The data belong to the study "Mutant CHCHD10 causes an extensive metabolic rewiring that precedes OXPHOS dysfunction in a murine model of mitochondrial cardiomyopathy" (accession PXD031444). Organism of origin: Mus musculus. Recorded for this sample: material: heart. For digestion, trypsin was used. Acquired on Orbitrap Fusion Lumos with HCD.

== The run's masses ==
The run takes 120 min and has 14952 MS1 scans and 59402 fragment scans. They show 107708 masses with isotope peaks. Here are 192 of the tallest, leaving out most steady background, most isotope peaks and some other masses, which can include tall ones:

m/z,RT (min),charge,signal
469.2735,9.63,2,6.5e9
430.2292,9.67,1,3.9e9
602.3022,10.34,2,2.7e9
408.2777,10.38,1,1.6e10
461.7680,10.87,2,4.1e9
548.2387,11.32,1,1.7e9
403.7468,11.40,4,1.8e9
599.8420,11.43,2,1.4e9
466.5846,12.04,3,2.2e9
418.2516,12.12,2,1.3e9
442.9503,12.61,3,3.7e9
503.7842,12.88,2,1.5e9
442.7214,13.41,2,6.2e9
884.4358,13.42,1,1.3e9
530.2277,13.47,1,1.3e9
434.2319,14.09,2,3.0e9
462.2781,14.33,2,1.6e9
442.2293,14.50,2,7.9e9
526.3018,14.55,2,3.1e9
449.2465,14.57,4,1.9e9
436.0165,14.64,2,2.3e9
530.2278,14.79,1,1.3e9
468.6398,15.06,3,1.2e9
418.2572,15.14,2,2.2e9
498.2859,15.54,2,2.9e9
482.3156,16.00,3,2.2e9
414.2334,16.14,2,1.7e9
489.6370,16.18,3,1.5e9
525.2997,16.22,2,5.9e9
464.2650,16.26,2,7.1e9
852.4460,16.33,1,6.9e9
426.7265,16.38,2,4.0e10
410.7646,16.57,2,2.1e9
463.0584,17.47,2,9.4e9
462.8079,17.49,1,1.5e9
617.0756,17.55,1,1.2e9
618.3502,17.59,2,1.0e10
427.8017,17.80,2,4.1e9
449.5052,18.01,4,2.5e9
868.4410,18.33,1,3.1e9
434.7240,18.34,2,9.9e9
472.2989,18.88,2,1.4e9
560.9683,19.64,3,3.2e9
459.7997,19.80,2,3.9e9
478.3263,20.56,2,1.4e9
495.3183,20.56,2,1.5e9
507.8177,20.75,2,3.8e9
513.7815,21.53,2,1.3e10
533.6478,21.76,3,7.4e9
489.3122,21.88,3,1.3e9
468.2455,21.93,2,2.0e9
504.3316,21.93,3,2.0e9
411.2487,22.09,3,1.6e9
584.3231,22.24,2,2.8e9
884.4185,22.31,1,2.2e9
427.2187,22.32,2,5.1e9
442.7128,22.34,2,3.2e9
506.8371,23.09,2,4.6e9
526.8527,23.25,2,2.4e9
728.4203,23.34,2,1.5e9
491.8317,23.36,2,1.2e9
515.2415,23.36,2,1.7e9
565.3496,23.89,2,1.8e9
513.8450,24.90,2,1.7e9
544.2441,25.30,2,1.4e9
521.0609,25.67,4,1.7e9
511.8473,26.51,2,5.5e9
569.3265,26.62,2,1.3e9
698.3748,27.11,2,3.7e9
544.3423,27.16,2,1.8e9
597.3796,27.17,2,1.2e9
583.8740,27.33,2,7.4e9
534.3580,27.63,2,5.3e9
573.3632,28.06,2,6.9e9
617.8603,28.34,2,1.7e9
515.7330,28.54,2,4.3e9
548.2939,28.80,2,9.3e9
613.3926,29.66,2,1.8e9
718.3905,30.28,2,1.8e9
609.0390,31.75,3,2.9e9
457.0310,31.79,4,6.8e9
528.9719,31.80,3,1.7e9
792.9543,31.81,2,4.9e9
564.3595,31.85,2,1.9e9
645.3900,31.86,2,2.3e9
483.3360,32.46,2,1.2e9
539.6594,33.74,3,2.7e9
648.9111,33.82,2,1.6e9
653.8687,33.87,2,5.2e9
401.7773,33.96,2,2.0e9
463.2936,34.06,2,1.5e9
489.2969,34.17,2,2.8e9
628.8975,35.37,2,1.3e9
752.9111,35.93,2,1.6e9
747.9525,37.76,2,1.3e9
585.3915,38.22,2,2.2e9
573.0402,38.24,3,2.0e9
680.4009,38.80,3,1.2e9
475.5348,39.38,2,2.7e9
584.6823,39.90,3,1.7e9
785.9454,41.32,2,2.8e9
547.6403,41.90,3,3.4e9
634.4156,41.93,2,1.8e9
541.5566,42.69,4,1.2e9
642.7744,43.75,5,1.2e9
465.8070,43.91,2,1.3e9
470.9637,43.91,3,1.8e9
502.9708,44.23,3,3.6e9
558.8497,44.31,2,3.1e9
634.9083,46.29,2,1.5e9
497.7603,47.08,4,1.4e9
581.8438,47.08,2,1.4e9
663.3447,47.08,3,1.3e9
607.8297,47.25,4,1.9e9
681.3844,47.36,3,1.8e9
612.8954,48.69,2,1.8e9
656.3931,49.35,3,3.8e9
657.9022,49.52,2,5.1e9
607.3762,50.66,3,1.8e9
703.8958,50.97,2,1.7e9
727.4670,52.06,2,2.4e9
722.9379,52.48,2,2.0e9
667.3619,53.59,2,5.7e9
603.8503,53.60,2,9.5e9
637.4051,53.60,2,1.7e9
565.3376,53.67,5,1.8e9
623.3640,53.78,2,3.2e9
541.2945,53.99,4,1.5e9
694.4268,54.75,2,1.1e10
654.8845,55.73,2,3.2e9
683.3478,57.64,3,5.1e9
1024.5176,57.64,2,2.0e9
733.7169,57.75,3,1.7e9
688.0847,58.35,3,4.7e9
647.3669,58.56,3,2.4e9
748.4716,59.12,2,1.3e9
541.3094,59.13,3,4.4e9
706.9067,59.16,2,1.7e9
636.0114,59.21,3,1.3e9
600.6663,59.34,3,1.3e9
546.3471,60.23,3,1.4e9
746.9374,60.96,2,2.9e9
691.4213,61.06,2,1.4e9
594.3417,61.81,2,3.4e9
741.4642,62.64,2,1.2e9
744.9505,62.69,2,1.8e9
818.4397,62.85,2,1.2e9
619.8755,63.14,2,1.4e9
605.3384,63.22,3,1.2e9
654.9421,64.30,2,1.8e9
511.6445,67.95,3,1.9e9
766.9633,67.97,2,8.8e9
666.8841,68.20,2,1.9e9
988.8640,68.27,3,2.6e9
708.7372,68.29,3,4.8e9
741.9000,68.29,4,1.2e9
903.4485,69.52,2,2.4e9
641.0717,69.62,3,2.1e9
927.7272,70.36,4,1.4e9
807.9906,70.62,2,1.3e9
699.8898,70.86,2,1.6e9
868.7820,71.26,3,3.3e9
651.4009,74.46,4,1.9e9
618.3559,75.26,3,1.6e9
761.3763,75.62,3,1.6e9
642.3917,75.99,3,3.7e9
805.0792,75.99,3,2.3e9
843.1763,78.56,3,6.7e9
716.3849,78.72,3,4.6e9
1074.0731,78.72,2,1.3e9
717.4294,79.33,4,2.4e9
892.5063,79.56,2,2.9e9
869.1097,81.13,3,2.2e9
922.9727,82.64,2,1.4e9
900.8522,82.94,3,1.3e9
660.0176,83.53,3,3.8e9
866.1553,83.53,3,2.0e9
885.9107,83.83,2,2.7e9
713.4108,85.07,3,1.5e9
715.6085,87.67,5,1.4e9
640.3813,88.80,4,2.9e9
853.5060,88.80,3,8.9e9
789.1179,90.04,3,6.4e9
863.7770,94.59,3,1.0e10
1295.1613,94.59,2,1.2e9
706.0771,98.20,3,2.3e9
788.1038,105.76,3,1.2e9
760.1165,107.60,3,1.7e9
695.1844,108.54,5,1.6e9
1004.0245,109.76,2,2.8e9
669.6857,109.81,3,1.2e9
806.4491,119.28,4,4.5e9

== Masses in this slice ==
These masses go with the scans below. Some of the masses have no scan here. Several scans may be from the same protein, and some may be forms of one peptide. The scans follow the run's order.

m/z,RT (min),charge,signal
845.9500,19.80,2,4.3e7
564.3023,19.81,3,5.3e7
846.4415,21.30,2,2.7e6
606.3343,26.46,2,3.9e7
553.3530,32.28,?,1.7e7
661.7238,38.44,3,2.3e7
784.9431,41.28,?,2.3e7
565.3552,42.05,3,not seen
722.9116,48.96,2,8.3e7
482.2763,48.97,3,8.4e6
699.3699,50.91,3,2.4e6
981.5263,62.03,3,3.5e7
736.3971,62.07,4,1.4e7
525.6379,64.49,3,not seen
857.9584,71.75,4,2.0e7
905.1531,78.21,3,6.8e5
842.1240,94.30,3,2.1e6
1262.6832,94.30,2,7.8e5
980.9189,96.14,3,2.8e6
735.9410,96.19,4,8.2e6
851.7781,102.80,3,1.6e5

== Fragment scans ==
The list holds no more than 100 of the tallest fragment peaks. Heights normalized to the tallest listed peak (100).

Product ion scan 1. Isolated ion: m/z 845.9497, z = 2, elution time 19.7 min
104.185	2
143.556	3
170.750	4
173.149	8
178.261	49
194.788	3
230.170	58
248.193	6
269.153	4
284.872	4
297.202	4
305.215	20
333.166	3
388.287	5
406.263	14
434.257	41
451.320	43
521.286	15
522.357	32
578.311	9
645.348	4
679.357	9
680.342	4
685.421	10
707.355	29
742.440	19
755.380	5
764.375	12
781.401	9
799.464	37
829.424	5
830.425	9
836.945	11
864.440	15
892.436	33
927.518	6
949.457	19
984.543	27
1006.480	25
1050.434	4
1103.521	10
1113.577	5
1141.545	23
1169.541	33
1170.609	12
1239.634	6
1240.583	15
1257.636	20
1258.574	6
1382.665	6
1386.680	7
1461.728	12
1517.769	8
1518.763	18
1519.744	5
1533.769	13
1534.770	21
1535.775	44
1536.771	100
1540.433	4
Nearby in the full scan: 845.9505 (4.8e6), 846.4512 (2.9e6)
What each peak is: y1 +K[TMTpro] = 451.320; y2 +A = 522.357; y3 +Y = 685.421; y4 +G = 742.440; y5 +G = 799.464; y6 +Q = 927.518; y7 +G = 984.543; y8 +E = 1113.577; y9 +G = 1170.609; y10 +S = 1257.636; b1 +[TMTpro]-E = 434.257; b2 +S = 521.286; b3 +G = 578.311; b4 +E = 707.355; b5 +G = 764.375; b6 +Q = 892.436; b7 +G = 949.457; b8 +G = 1006.480; b9 +Y = 1169.541; b10 +A = 1240.583; y10-H2O = 1239.634; a1 = 406.263; a4 = 679.357; a6 = 864.440; a9 = 1141.545; precursor-H2O++ = 836.945; cleaved tag = 305.215
Match: [TMTpro]-ESGEGQGGYAK[TMTpro] (almost certain, 99%)
From: NAD(P) transhydrogenase, mitochondrial (Nnt, Q61941)

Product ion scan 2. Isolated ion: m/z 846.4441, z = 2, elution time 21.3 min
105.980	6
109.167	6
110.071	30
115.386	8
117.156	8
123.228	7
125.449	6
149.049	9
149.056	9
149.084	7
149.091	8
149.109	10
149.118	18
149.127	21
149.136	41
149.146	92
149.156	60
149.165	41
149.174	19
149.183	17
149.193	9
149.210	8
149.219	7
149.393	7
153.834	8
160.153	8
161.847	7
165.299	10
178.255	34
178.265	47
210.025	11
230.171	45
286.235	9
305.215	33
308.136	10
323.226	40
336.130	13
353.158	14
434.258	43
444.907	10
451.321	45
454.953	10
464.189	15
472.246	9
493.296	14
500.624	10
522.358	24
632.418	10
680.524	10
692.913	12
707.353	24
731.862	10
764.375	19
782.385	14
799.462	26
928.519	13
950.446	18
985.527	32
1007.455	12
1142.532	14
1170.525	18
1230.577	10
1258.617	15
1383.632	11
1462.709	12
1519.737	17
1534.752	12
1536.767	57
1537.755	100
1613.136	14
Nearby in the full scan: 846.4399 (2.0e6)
Relative to scan 1, the neutral mass is about 0.99 Da heavier. Shared peaks include scan 1's b1, b4, b5, y1, y2 and y5. Moved by the same mass: scan 1's b7 to 950.446, b8 to 1007.455, b9 to 1170.525, y7 to 985.527, y10 to 1258.617.
What each peak is: y1 +K[TMTpro] = 451.321; y2 +A = 522.358; y5 +GGY = 799.462; y7 +GQ[Deamidated] = 985.527; y10 +SGE = 1258.617; b1 +[TMTpro]-E = 434.258; b4 +SGE = 707.353; b5 +G = 764.375; b7 +Q[Deamidated]G = 950.446; b8 +G = 1007.455; b9 +Y = 1170.525; a2 = 493.296; a9 = 1142.532; cleaved tag = 305.215
Match: [TMTpro]-ESGEGQ[Deamidated]GGYAK[TMTpro] (almost certain, 99%)
From: NAD(P) transhydrogenase, mitochondrial (Nnt, Q61941)

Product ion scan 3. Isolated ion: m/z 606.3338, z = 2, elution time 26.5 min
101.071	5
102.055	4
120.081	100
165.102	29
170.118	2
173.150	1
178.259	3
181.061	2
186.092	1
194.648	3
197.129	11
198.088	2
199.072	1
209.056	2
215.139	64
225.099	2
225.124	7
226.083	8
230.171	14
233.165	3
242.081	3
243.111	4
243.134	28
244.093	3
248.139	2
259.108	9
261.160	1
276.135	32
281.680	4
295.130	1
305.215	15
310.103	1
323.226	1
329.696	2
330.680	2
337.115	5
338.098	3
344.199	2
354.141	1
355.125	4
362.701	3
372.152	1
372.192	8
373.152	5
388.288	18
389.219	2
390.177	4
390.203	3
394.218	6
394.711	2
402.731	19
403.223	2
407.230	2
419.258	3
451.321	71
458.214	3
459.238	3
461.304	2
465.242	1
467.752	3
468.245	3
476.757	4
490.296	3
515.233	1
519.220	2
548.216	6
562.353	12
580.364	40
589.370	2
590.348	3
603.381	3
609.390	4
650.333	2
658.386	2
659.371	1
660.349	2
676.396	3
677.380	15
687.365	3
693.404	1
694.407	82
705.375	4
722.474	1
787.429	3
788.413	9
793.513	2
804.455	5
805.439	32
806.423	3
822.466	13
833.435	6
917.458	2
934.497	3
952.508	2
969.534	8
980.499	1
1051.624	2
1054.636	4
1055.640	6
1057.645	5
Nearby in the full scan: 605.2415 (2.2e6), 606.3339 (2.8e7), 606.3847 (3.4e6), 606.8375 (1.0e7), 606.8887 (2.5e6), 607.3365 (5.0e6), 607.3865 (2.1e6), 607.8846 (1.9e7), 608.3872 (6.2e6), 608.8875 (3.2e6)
What each peak is: y1 +K[TMTpro] = 451.321; y2 +E = 580.364; y3 +N = 694.407; y4 +Q = 822.466; y5 +F = 969.534; b2 +EI = 243.134; b3 +F = 390.203; y2-H2O = 562.353; y3-H2O = 676.396; y3-NH3 = 677.380; y4-H2O = 804.455; y4-NH3 = 805.439; y4-H2O++ = 402.731; y4-NH3++ = 403.223; y5-NH3 = 952.508; y5-NH3++ = 476.757; b2-H2O = 225.124; b3-H2O = 372.192; a1 = 102.055; a2 = 215.139; NE-H2O internal = 226.083; IF-CO internal = 233.165; QN internal = 243.111; NE internal = 244.093; FQ-CO internal = 248.139; IF internal = 261.160; FQ internal = 276.135; QNE-H2O internal = 354.141; QNE internal = 372.152; IFQ internal = 389.219; FQN internal = 390.177; FQNE internal = 519.220; imm. Q = 101.071; imm. F = 120.081; cleaved tag = 305.215
Match: EIFQNEK[TMTpro] (almost certain, 98%)
From: NAD(P) transhydrogenase, mitochondrial (Nnt, Q61941)

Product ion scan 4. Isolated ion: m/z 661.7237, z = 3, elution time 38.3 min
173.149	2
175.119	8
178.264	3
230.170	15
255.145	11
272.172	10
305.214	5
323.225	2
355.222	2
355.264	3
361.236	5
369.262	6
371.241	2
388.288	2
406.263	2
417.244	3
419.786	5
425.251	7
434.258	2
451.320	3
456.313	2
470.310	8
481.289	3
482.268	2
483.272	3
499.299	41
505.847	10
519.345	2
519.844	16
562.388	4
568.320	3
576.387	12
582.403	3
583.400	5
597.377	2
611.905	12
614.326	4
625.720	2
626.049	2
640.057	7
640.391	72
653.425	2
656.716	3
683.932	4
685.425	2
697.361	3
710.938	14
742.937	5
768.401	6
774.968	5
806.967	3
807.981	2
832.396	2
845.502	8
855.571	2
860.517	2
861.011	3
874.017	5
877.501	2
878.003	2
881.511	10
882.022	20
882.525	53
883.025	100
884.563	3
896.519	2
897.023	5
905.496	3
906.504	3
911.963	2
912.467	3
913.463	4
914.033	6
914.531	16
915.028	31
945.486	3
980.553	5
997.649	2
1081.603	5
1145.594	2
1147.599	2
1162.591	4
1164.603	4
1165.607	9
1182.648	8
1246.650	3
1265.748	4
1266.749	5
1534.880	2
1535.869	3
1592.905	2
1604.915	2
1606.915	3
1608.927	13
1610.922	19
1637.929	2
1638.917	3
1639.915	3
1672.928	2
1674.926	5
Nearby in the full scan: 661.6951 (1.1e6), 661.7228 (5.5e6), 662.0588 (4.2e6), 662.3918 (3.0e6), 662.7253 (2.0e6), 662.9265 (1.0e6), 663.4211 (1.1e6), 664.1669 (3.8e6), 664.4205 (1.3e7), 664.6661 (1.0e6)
What each peak is: y1 +R = 175.119; y2 +P = 272.172; y3 +V = 371.241; y4 +Q = 499.299; y5 +D = 614.326; y7 +AM[Oxidation] = 832.396; y8 +L = 945.486; y10 +TV = 1145.594; y11 +T = 1246.650; b1++ +[TMTpro]-K[TMTpro] = 369.262; b2++ +T = 419.786; b3++ +T = 470.310; b4++ +V = 519.844; b5++ +L = 576.387; b6++ +A = 611.905; b7++ +M[Oxidation] = 685.425; b8++ +D = 742.937; b9++ +Q = 806.967; y2-NH3 = 255.145; y4-H2O = 481.289; y4-NH3 = 482.268; y6-CH4SO = 697.361; y7-CH4SO = 768.401; y9-CH4SO = 980.553; y10-CH4SO = 1081.603; y11-CH4SO = 1182.648; b11-NH3++ = 896.519; precursor-CH4SO+++ = 640.391; cleaved tag = 305.214
Match: [TMTpro]-K[TMTpro]TTVLAM[Oxidation]DQVPR (almost certain, 99%)
From: NAD(P) transhydrogenase, mitochondrial (Nnt, Q61941)

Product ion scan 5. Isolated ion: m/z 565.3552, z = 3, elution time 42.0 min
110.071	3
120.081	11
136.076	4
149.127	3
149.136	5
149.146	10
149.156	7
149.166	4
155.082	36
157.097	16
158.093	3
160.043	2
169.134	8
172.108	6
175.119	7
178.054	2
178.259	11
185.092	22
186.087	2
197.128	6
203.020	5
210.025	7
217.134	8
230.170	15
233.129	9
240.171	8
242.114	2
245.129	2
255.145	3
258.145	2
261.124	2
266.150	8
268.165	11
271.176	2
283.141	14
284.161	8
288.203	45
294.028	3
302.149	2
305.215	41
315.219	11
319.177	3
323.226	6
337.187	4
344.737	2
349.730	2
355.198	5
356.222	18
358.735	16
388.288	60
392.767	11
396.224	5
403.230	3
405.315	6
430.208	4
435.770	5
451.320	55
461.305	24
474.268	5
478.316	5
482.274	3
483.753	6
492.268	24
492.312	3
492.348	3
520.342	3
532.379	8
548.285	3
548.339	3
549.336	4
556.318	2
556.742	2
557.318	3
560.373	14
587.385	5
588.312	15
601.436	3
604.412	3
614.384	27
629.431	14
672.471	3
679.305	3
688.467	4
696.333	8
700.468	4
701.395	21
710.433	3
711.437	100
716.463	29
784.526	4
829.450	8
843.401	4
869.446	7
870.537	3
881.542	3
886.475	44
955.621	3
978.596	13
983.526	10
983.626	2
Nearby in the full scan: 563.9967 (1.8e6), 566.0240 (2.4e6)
What each peak is: y1 +K[TMTpro] = 451.320; y2 +Y = 614.384; y3 +P = 711.437; y3++ = 356.222; y5 +GI = 881.542; y6 +P = 978.596; b2 +SP = 185.092; b3 +V = 284.161; b4 +K[TMTpro] = 716.463; b4++ = 358.735; b6 +PG = 870.537; b6++ = 435.770; b7 +I = 983.626; b7++ = 492.312; b3-H2O = 266.150; b4-H2O++ = 349.730; a2 = 157.097; a4 = 688.467; a7 = 955.621; PGI internal = 268.165; K[TMTpro]PG internal = 587.385; PVK[TMTpro] internal = 629.431; K[TMTpro]PGI internal = 700.468; imm. Y = 136.076; cleaved tag = 305.215
Match: SPVK[TMTpro]PGIPYK[TMTpro] (almost certain, 99%)
From: NAD(P) transhydrogenase, mitochondrial (Nnt, Q61941)

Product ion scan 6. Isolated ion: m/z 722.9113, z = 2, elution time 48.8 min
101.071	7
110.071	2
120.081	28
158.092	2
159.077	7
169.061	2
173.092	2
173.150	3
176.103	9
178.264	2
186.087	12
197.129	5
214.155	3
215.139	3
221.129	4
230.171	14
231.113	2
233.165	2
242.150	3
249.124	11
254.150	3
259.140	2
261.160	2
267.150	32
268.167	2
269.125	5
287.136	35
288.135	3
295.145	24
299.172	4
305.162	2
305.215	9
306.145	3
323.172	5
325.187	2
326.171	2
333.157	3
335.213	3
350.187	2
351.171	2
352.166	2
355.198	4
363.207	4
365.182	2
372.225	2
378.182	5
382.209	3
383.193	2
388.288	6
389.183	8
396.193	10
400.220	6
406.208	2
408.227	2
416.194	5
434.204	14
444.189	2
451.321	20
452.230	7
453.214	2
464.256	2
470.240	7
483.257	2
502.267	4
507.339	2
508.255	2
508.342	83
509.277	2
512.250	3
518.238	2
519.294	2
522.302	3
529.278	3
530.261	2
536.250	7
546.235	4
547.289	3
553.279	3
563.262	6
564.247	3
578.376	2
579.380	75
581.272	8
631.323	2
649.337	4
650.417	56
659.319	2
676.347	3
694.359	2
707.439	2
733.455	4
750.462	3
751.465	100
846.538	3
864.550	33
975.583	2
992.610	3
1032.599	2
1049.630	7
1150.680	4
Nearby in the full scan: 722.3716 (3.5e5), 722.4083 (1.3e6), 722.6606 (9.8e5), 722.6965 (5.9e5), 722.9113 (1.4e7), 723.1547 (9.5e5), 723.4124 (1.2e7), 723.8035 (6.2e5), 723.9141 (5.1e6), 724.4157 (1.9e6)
What each peak is: y1 +K[TMTpro] = 451.321; y2 +G = 508.342; y3 +A = 579.380; y4 +A = 650.417; y5 +T = 751.465; y6 +I = 864.550; y7 +Q = 992.610; y8 +G = 1049.630; y9 +T = 1150.680; b2 +FF = 295.145; b3 +T = 396.193; b4 +G = 453.214; b5 +Q = 581.272; b6 +I = 694.359; y5-H2O = 733.455; y6-H2O = 846.538; y7-NH3 = 975.583; y8-NH3 = 1032.599; b3-H2O = 378.182; b5-H2O = 563.262; b5-NH3 = 564.247; b6-H2O = 676.347; a2 = 267.150; a5 = 553.279; GQ-CO internal = 158.092; TG internal = 159.077; TA internal = 173.092; GQ internal = 186.087; IT-H2O internal = 197.129; QI-CO internal = 214.155; IT internal = 215.139; FT-CO internal = 221.129; FT-H2O internal = 231.113; QI internal = 242.150; FT internal = 249.124; TGQ-H2O internal = 269.125; TGQ internal = 287.136; FTG-H2O internal = 288.135; GQI internal = 299.172; FTG internal = 306.145; TGQI internal = 400.220; FTGQ internal = 434.204; imm. Q = 101.071; imm. F = 120.081; cleaved tag = 305.215
Match: FFTGQITAAGK[TMTpro] (almost certain, 99%)
From: NAD(P) transhydrogenase, mitochondrial (Nnt, Q61941)

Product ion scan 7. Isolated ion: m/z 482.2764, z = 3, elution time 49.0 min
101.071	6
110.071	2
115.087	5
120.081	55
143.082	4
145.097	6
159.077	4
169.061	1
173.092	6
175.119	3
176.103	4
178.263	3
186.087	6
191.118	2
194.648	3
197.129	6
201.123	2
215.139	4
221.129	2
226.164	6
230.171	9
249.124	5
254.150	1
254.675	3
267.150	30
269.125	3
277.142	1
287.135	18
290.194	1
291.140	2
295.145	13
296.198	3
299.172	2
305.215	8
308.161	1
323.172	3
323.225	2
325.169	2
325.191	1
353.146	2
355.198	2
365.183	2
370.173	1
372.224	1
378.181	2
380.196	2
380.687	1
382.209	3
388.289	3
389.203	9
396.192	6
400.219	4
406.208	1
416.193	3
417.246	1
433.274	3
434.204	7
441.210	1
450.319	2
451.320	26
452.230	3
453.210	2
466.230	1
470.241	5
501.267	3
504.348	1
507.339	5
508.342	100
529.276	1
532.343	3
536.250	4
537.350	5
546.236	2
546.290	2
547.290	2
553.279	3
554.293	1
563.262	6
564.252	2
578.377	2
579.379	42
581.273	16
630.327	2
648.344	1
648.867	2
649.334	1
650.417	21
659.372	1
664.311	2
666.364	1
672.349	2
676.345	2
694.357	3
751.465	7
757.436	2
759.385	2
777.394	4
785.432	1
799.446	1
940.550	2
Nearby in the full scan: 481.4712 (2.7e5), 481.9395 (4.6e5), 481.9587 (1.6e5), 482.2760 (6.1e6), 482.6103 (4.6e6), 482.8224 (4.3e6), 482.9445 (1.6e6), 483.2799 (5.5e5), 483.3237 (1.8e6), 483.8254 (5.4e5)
Same neutral mass as scan 6, in a different charge state and at about the same time. The peaks in common include that scan's b4, b5, b6, y1, y2, y3, y4 and y5.
What each peak is: y1 +K[TMTpro] = 451.320; y1++ = 226.164; y2 +G = 508.342; y2++ = 254.675; y3 +A = 579.379; y3++ = 290.194; y4 +A = 650.417; y5 +T = 751.465; b2 +FF = 295.145; b3 +T = 396.192; b4 +G = 453.210; b5 +Q = 581.273; b6 +I = 694.357; b3-H2O = 378.181; b5-H2O = 563.262; b5-NH3 = 564.252; b6-H2O = 676.345; b7-H2O = 777.394; a2 = 267.150; a5 = 553.279; a6 = 666.364; AA-CO internal = 115.087; AA internal = 143.082; TA-CO internal = 145.097; TG internal = 159.077; TA internal = 173.092; GQ internal = 186.087; IT-H2O internal = 197.129; IT internal = 215.139; FT-CO internal = 221.129; FT internal = 249.124; TGQ-H2O internal = 269.125; TGQ internal = 287.135; GQI internal = 299.172; TGQI internal = 400.219; FTGQ internal = 434.204; imm. Q = 101.071; imm. F = 120.081; cleaved tag = 305.215
Match: FFTGQITAAGK[TMTpro] (almost certain, 99%)
From: NAD(P) transhydrogenase, mitochondrial (Nnt, Q61941)

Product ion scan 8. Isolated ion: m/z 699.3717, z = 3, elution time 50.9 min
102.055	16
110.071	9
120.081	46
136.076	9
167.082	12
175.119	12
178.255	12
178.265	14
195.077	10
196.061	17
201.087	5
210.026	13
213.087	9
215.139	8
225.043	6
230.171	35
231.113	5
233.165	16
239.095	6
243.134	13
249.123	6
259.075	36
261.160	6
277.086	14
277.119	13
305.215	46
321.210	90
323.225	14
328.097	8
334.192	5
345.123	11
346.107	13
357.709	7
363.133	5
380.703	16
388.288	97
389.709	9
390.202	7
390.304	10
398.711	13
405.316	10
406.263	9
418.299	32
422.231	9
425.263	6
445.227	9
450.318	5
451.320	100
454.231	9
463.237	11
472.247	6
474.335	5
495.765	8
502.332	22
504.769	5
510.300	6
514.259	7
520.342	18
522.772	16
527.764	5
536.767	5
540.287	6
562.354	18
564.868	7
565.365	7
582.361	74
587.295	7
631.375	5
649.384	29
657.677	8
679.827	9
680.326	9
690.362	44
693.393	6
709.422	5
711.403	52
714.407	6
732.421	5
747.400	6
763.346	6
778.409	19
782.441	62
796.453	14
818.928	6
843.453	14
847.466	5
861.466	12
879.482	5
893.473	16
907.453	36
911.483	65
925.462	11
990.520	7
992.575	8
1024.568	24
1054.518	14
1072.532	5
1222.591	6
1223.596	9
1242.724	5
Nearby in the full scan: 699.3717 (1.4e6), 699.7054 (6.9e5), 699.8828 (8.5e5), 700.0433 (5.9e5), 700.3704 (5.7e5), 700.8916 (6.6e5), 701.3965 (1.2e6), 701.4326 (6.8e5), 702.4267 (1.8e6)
What each peak is: y1 +K[TMTpro] = 451.320; y2 +M = 582.361; y3 +E = 711.403; y4 +A = 782.441; y5 +E = 911.483; y6 +I = 1024.568; b2 +EM[Oxidation] = 277.086; b4++ +SK[TMTpro] = 398.711; b5 +E = 925.462; b5++ = 463.237; b6 +F = 1072.532; b6++ = 536.767; y3-H2O = 693.393; y5-H2O = 893.473; b2-CH4SO = 213.087; b2-H2O = 259.075; b3-H2O = 346.107; b4-CH4SO = 732.421; b4-H2O = 778.409; b4-H2O++ = 389.709; b4-NH3++ = 390.202; b5-CH4SO = 861.466; b5-H2O = 907.453; b5-H2O++ = 454.231; b6-H2O = 1054.518; b6-H2O++ = 527.764; a1 = 102.055; EA internal = 201.087; IE-CO internal = 215.139; FI-CO internal = 233.165; IE internal = 243.134; EF-CO internal = 249.123; FI internal = 261.160; EF internal = 277.119; SK[TMTpro]-H2O internal = 502.332; SK[TMTpro] internal = 520.342; K[TMTpro]E internal = 562.354; SK[TMTpro]E-H2O internal = 631.375; SK[TMTpro]E internal = 649.384; K[TMTpro]EF internal = 709.422; SK[TMTpro]EF internal = 796.453; imm. F = 120.081; cleaved tag = 305.215
Match: EM[Oxidation]SK[TMTpro]EFIEAEMK[TMTpro] (almost certain, 99%)
From: NAD(P) transhydrogenase, mitochondrial (Nnt, Q61941)

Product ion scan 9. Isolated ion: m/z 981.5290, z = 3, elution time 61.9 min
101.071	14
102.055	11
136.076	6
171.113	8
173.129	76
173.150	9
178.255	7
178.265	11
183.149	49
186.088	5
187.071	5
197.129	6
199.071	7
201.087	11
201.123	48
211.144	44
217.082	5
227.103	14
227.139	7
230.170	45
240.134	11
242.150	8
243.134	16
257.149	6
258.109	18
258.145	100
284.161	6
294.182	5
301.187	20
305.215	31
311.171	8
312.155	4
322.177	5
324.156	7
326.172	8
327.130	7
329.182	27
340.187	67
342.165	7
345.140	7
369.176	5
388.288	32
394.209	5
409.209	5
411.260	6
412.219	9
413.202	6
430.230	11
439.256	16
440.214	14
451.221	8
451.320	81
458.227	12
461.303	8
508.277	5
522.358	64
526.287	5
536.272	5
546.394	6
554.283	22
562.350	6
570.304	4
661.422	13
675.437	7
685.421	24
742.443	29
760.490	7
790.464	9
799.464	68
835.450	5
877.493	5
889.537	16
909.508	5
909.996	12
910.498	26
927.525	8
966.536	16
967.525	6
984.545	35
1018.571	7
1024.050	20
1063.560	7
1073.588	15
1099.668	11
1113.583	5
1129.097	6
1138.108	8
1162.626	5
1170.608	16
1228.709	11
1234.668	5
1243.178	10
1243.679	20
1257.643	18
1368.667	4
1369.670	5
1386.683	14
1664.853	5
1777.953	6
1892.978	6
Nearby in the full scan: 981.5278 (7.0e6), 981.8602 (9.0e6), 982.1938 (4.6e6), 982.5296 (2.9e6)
Against scan 1, the neutral mass is about 1251.68 Da heavier. Recurring here: scan 1's y3, y4, y5, y6, y7, y8, y9 and y10.
What each peak is: y1 +K[TMTpro] = 451.320; y2 +A = 522.358; y3 +Y = 685.421; y4 +G = 742.443; y5 +G = 799.464; y6 +Q = 927.525; y7 +G = 984.545; y8 +E = 1113.583; y9 +G = 1170.608; y10 +S = 1257.643; y11 +E = 1386.683; y12++ +K[TMTpro] = 909.996; y13++ +L = 966.536; y14++ +D = 1024.050; y15++ +V = 1073.588; y16++ +E = 1138.108; y18++ +PL = 1243.178; b2 +SL = 201.123; b3 +G = 258.145; b4 +A = 329.182; b5 +E = 458.227; y6-NH3 = 910.498; y7-NH3 = 967.525; y11-H2O = 1368.667; y16-H2O++ = 1129.097; y18-NH3++ = 1234.668; b3-H2O = 240.134; b4-H2O = 311.171; b5-H2O = 440.214; b18-H2O++ = 1063.560; a2 = 173.129; a4 = 301.187; a5 = 430.230; LG internal = 171.113; PL-CO internal = 183.149; GQ internal = 186.088; GE internal = 187.071; ES-H2O internal = 199.071; AE internal = 201.087; PL internal = 211.144; ES internal = 217.082; EP internal = 227.103; LGA internal = 242.150; LE internal = 243.134; GAE internal = 258.109; EPL-H2O internal = 322.177; EPL internal = 340.187; PLEV internal = 439.256; LK[TMTpro] internal = 546.394; PLEVD internal = 554.283; K[TMTpro]E internal = 562.350; DLK[TMTpro] internal = 661.422; LK[TMTpro]E internal = 675.437; VDLK[TMTpro] internal = 760.490; DLK[TMTpro]E internal = 790.464; imm. Q = 101.071; imm. E = 102.055; imm. Y = 136.076; cleaved tag = 305.215; y18++ iso1 = 1243.679; y11-H2O iso1 = 1369.670
Match: SLGAEPLEVDLK[TMTpro]ESGEGQGGYAK[TMTpro] (almost certain, 99%)
From: NAD(P) transhydrogenase, mitochondrial (Nnt, Q61941)

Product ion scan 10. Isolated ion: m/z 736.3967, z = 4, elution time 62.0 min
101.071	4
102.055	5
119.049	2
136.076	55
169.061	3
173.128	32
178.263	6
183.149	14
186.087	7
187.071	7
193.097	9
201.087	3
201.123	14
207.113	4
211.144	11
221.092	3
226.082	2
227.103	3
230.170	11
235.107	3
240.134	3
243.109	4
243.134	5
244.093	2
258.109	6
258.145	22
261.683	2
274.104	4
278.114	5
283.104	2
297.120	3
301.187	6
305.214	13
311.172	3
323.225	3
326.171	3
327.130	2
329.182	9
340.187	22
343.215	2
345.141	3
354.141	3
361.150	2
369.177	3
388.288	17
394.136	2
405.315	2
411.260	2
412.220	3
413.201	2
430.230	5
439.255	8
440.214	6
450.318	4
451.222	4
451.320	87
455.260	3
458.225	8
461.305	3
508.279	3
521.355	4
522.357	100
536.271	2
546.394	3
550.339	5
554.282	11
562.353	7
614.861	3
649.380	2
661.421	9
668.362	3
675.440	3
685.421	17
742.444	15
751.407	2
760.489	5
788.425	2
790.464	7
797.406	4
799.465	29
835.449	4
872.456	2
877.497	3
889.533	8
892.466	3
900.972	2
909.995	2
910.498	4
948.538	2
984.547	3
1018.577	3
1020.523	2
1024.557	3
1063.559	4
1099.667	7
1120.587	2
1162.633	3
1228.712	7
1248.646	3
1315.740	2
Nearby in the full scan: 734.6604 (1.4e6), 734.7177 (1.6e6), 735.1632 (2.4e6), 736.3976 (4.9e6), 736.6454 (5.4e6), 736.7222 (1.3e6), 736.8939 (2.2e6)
Same neutral mass as scan 9, at another charge and at about the same time. Shared peaks include scan 9's b5, y1, y2, y3, y4, y5, y7 and y12++.
What each peak is: y1 +K[TMTpro] = 451.320; y2 +A = 522.357; y2++ = 261.683; y3 +Y = 685.421; y3++ = 343.215; y4 +G = 742.444; y5 +G = 799.465; y7 +GQ = 984.547; y12++ = 909.995; b2 +SL = 201.123; b3 +G = 258.145; b4 +A = 329.182; b5 +E = 458.225; b7 +PL = 668.362; b8 +E = 797.406; y6-NH3 = 910.498; b3-H2O = 240.134; b4-H2O = 311.172; b5-H2O = 440.214; b18-H2O++ = 1063.559; a2 = 173.128; a4 = 301.187; a5 = 430.230; GE-H2O internal = 169.061; PL-CO internal = 183.149; GQ internal = 186.087; GE internal = 187.071; GY-CO internal = 193.097; AE internal = 201.087; YA-CO internal = 207.113; PL internal = 211.144; GY internal = 221.092; GEG-H2O internal = 226.082; EP internal = 227.103; YA internal = 235.107; GQG internal = 243.109; LE internal = 243.134; GEG internal = 244.093; GAE internal = 258.109; ESG internal = 274.104; GGY internal = 278.114; EPL internal = 340.187; PLEV internal = 439.255; LK[TMTpro] internal = 546.394; PLEVD internal = 554.282; K[TMTpro]E internal = 562.353; K[TMTpro]ES internal = 649.380; DLK[TMTpro] internal = 661.421; LK[TMTpro]E internal = 675.440; VDLK[TMTpro] internal = 760.489; DLK[TMTpro]E internal = 790.464; imm. Q = 101.071; imm. E = 102.055; imm. Y = 136.076; cleaved tag = 305.214
Match: SLGAEPLEVDLK[TMTpro]ESGEGQGGYAK[TMTpro] (almost certain, 99%)
From: NAD(P) transhydrogenase, mitochondrial (Nnt, Q61941)

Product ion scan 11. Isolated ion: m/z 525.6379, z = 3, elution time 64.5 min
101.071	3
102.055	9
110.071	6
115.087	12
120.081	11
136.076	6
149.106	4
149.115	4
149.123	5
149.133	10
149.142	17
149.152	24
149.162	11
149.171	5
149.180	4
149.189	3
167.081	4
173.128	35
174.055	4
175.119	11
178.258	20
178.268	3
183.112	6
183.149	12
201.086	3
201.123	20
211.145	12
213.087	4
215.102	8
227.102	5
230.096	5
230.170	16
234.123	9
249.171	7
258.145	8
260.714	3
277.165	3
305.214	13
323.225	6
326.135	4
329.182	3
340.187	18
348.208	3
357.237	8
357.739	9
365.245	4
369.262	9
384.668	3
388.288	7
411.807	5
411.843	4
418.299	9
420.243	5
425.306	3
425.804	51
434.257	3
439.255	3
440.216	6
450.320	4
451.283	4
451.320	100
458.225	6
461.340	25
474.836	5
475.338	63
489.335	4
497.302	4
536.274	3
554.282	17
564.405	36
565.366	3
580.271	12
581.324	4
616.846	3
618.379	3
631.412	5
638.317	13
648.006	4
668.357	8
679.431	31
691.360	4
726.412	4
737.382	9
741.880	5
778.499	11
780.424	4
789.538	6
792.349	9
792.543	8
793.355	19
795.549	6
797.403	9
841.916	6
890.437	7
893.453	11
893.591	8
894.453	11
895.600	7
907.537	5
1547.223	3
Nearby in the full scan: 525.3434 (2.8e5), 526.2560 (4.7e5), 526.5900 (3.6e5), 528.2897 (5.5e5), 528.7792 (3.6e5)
Compared with scan 10, the neutral mass is about 1367.67 Da lighter. Recurring here: scan 10's b2, b3, b4, b5, b7, b8 and y1.
What each peak is: y1 +K[TMTpro] = 451.320; y2 +L = 564.405; y3 +D = 679.431; y4 +V = 778.499; y5 +E = 907.537; b2 +SL = 201.123; b3 +G = 258.145; b4 +A = 329.182; b5 +E = 458.225; b7 +PL = 668.357; b8 +E = 797.403; b2-H2O = 183.112; b5-H2O = 440.216; a2 = 173.128; EPL internal = 340.187; PLEV internal = 439.255; PLEVD internal = 554.282; imm. E = 102.055; cleaved tag = 305.214
Match: SLGAEPLEVDLK[TMTpro] (almost certain, 99%)
From: NAD(P) transhydrogenase, mitochondrial (Nnt, Q61941)

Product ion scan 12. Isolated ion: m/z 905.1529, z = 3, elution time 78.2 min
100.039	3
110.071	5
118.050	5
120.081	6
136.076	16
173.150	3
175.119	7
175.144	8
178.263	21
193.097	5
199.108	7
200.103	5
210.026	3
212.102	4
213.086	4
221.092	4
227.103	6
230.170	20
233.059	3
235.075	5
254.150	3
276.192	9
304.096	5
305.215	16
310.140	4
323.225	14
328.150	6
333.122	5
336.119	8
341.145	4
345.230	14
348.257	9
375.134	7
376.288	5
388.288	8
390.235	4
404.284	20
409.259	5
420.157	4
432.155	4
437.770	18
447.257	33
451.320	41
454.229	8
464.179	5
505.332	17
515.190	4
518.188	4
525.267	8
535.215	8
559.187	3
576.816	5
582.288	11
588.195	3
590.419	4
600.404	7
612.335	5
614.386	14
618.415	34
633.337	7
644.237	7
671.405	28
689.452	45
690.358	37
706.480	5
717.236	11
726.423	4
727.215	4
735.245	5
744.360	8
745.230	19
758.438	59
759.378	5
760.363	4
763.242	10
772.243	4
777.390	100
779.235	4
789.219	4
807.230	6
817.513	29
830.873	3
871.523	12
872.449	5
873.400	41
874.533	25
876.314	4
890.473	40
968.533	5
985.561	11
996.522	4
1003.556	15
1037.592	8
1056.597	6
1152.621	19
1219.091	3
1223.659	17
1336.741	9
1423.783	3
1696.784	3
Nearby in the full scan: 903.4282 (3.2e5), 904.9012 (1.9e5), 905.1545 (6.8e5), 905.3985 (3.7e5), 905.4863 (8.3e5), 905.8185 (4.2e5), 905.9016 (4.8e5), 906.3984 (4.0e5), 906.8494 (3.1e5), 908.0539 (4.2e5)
What each peak is: y1 +K[TMTpro] = 451.320; y2 +Y = 614.386; y3 +G = 671.405; y4 +S = 758.438; y5 +I = 871.523; y6 +N = 985.561; y7 +A = 1056.597; b1 +[TMTpro]-V = 404.284; b2 +T = 505.332; b3 +I = 618.415; b4 +A = 689.452; b5 +Q = 817.513; b6 +G = 874.533; b7 +Y = 1037.592; b8 +D = 1152.621; b9 +A = 1223.659; b10 +L = 1336.741; b11 +S = 1423.783; y6-NH3 = 968.533; b3-H2O = 600.404; a1 = 376.288; a3 = 590.419; M[Oxidation]AN internal = 333.122; GYD internal = 336.119; SM[Oxidation]AN internal = 420.157; QGYD internal = 464.179; imm. Y = 136.076; cleaved tag = 305.215
Match: [TMTpro]-VTIAQGYDALSSM[Oxidation]ANISGYK[TMTpro] (almost certain, 99%)
From: NAD(P) transhydrogenase, mitochondrial (Nnt, Q61941)

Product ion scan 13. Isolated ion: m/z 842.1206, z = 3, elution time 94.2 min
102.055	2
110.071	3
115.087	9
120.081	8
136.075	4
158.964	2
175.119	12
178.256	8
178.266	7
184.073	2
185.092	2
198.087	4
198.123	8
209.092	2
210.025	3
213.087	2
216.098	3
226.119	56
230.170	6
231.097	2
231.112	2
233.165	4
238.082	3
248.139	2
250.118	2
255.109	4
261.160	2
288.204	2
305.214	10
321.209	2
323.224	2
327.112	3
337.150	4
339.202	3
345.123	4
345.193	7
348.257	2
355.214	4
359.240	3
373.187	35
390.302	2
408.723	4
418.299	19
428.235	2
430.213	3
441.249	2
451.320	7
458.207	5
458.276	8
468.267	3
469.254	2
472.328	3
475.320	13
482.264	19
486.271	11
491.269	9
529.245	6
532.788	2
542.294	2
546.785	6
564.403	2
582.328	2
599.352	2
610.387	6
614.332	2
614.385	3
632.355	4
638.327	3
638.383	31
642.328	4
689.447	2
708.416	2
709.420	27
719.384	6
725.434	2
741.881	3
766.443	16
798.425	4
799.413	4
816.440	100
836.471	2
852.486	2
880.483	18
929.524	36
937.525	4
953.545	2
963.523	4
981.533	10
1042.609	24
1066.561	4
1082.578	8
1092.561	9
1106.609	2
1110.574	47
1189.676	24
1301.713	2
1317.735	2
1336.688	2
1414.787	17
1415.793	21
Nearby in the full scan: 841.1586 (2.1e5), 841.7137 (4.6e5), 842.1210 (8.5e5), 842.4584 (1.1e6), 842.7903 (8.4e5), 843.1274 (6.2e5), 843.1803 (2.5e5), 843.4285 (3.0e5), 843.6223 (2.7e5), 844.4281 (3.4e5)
What each peak is: y1 +R = 175.119; y2 +I = 288.204; y3 +A = 359.240; y4 +I = 472.328; y5 +C[Carbamidomethyl] = 632.355; y6 +S = 719.384; y7 +P = 816.440; y7++ = 408.723; y8 +I = 929.524; y9 +I = 1042.609; y10 +F = 1189.676; y11 +Q = 1317.735; y12 +P = 1414.787; b1 +[TMTpro]-L = 418.299; b2 +G = 475.320; b3 +Y = 638.383; b4 +A = 709.420; b5 +G = 766.443; b6 +N = 880.483; b7 +T = 981.533; b8 +E = 1110.574; y7-H2O = 798.425; y7-NH3 = 799.413; b7-H2O = 963.523; b8-H2O = 1092.561; a1 = 390.302; a3 = 610.387; a6 = 852.486; a8 = 1082.578; PS internal = 185.092; NT-H2O internal = 198.087; PQ-CO internal = 198.123; TE-H2O internal = 213.087; NT internal = 216.098; PQ internal = 226.119; TE internal = 231.097; FI-CO internal = 233.165; FI internal = 261.160; PSC[Carbamidomethyl]-H2O internal = 327.112; PSC[Carbamidomethyl] internal = 345.123; PQF internal = 373.187; IPSC[Carbamidomethyl] internal = 458.207; PQFI internal = 486.271; PSC[Carbamidomethyl]IA internal = 529.245; PQFII internal = 599.352; PSC[Carbamidomethyl]IAI internal = 642.328; imm. E = 102.055; imm. F = 120.081; imm. Y = 136.075; cleaved tag = 305.214; y12 iso1 = 1415.793
Match: [TMTpro]-LGYAGNTEPQFIIPSC[Carbamidomethyl]IAIR (almost certain, 99%)
From: Actin-related protein 3B (Actr3b, Q641P0)

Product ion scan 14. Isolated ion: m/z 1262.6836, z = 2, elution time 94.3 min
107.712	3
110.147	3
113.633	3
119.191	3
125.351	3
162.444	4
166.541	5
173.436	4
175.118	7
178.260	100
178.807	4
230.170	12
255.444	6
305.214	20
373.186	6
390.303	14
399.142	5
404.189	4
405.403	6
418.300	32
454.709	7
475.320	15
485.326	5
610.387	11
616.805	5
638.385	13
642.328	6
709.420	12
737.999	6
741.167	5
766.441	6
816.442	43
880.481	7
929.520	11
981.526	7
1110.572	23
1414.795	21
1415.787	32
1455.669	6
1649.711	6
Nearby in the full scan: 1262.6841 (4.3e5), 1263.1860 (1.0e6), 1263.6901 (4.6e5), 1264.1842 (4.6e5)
The same neutral mass as scan 13, in a different charge state and at about the same time. Shared peaks include that scan's b5, b6, b7, b8, y1, y7, y8 and y12.
What each peak is: y1 +R = 175.118; y7 = 816.442; y8 +I = 929.520; y12 = 1414.795; b1 +[TMTpro]-L = 418.300; b2 +G = 475.320; b3 +Y = 638.385; b4 +A = 709.420; b5 +G = 766.441; b6 +N = 880.481; b7 +T = 981.526; b8 +E = 1110.572; a1 = 390.303; a3 = 610.387; PQF internal = 373.186; PSC[Carbamidomethyl]IAI internal = 642.328; cleaved tag = 305.214; y12 iso1 = 1415.787
Match: [TMTpro]-LGYAGNTEPQFIIPSC[Carbamidomethyl]IAIR (almost certain, 99%)
From: Actin-related protein 3B (Actr3b, Q641P0)

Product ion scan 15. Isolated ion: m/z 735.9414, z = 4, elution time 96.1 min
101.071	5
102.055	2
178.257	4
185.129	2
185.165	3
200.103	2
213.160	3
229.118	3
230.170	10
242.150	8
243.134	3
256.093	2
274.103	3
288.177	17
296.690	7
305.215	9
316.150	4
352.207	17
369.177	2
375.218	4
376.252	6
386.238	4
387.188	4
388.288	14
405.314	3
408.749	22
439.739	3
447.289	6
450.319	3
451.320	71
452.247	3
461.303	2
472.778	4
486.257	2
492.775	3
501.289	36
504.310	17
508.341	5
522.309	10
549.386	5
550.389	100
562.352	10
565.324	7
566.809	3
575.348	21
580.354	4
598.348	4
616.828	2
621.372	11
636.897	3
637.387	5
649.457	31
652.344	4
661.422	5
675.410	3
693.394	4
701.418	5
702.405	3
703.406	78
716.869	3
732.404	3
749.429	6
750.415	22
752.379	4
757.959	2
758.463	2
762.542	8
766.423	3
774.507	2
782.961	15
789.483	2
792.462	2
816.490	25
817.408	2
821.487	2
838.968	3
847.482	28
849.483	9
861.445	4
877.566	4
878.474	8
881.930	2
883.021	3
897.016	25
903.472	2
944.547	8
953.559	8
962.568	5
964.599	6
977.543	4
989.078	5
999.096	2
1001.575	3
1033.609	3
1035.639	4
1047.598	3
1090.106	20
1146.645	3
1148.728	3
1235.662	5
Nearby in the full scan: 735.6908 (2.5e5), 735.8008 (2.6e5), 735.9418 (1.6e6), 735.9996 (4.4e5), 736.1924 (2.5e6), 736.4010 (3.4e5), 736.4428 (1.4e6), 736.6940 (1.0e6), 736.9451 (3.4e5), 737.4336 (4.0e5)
What each peak is: y1 +K[TMTpro] = 451.320; y2 +V = 550.389; y3 +V = 649.457; y4 +L = 762.542; y5 +D = 877.566; y6 +S = 964.599; y7 +A = 1035.639; y8 +L = 1148.728; y13++ = 999.096; b1 +[TMTpro]-A = 376.252; b2 +A = 447.289; b3 +G = 504.310; b4 +A = 575.348; b5 +Q = 703.406; b6 +I = 816.490; b7 +Q = 944.547; b8 +G = 1001.575; b10++ +MK[TMTpro] = 782.961; b11++ +E = 847.482; b12++ +V = 897.016; b13++ +L = 953.559; b14++ +A = 989.078; b16++ +SD = 1090.106; b17++ +L = 1146.645; b11-NH3++ = 838.968; a5 = 675.410; LA internal = 185.129; VL-CO internal = 185.165; AQ internal = 200.103; VL internal = 213.160; EV internal = 229.118; QI internal = 242.150; ASD-H2O internal = 256.093; ASD internal = 274.103; SDL internal = 316.150; LASD internal = 387.188; K[TMTpro]E internal = 562.352; GMK[TMTpro] internal = 621.372; K[TMTpro]EV internal = 661.422; MK[TMTpro]E internal = 693.394; QGMK[TMTpro] internal = 749.429; GMK[TMTpro]E internal = 750.415; K[TMTpro]EVL internal = 774.507; MK[TMTpro]EV internal = 792.462; imm. Q = 101.071; imm. E = 102.055; cleaved tag = 305.215
Match: [TMTpro]-AAGAQIQGMK[TMTpro]EVLASDLVVK[TMTpro] (almost certain, 99%)
From: NAD(P) transhydrogenase, mitochondrial (Nnt, Q61941)

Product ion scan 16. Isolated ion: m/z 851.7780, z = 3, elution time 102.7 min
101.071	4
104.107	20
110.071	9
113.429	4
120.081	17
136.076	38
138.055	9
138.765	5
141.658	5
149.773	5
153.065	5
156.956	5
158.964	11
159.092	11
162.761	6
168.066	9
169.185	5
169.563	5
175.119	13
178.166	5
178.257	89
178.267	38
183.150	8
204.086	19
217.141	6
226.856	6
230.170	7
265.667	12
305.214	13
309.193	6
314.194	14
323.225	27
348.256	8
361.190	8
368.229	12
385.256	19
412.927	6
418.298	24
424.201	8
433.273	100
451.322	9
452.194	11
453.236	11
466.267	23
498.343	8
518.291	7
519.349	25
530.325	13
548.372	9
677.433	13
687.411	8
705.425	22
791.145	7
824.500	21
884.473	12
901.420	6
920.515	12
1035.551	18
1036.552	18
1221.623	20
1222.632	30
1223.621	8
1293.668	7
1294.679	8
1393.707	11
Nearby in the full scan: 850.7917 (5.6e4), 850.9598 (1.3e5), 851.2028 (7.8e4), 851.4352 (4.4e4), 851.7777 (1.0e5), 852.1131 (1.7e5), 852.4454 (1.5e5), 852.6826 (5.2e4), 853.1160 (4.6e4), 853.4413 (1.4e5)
What each peak is: y1 +R = 175.119; y3 +PL = 385.256; y4 +L = 498.343; y8 = 920.515; y9 +D = 1035.551; y10 +W = 1221.623; y12 +TA = 1393.707; b1 +[TMTpro]-Q = 433.273; b2 +P = 530.325; b5 +PPC[Carbamidomethyl] = 884.473; y3-NH3 = 368.229; PPPC[Carbamidomethyl] internal = 452.194; imm. Q = 101.071; imm. F = 120.081; imm. Y = 136.076; imm. W = 159.092; cleaved tag = 305.214; y9 iso1 = 1036.552
Match: [TMTpro]-QPPPC[Carbamidomethyl]YLTAWDSSTFLPLR (almost certain, 99%)
From: Guanine nucleotide-exchange factor SEC12 (Preb, Q9WUQ2)

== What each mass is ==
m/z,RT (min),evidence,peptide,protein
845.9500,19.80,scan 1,[TMTpro]-ESGEGQGGYAK[TMTpro],Nnt
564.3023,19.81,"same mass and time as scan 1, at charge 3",[TMTpro]-ESGEGQGGYAK[TMTpro],Nnt
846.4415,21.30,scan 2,[TMTpro]-ESGEGQ[Deamidated]GGYAK[TMTpro],Nnt
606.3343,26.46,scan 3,EIFQNEK[TMTpro],Nnt
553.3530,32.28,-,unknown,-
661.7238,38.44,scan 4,[TMTpro]-K[TMTpro]TTVLAM[Oxidation]DQVPR,Nnt
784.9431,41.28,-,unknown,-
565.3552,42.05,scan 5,SPVK[TMTpro]PGIPYK[TMTpro],Nnt
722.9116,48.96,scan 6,FFTGQITAAGK[TMTpro],Nnt
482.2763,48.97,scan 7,FFTGQITAAGK[TMTpro],Nnt
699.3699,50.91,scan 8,EM[Oxidation]SK[TMTpro]EFIEAEMK[TMTpro],Nnt
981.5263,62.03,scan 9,SLGAEPLEVDLK[TMTpro]ESGEGQGGYAK[TMTpro],Nnt
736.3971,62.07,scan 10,SLGAEPLEVDLK[TMTpro]ESGEGQGGYAK[TMTpro],Nnt
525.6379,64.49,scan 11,SLGAEPLEVDLK[TMTpro],Nnt
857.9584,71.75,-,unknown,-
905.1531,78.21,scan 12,[TMTpro]-VTIAQGYDALSSM[Oxidation]ANISGYK[TMTpro],Nnt
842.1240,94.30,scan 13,[TMTpro]-LGYAGNTEPQFIIPSC[Carbamidomethyl]IAIR,Actr3b
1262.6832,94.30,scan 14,[TMTpro]-LGYAGNTEPQFIIPSC[Carbamidomethyl]IAIR,Actr3b
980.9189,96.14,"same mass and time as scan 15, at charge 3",[TMTpro]-AAGAQIQGMK[TMTpro]EVLASDLVVK[TMTpro],Nnt
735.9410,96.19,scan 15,[TMTpro]-AAGAQIQGMK[TMTpro]EVLASDLVVK[TMTpro],Nnt
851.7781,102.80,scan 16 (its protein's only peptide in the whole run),[TMTpro]-QPPPC[Carbamidomethyl]YLTAWDSSTFLPLR,Preb (rests on one peptide)

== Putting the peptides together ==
- Scans 1, 2, 3, 4, 5, 6, 7, 8, 9, 10, 11, 12 and 15: 10 peptides of NAD(P) transhydrogenase, mitochondrial (Nnt, Q61941). These scans cover residues 46-55, 64-70, 108-127, 171-202, 214-224 and 268-302 of its 1086 residues.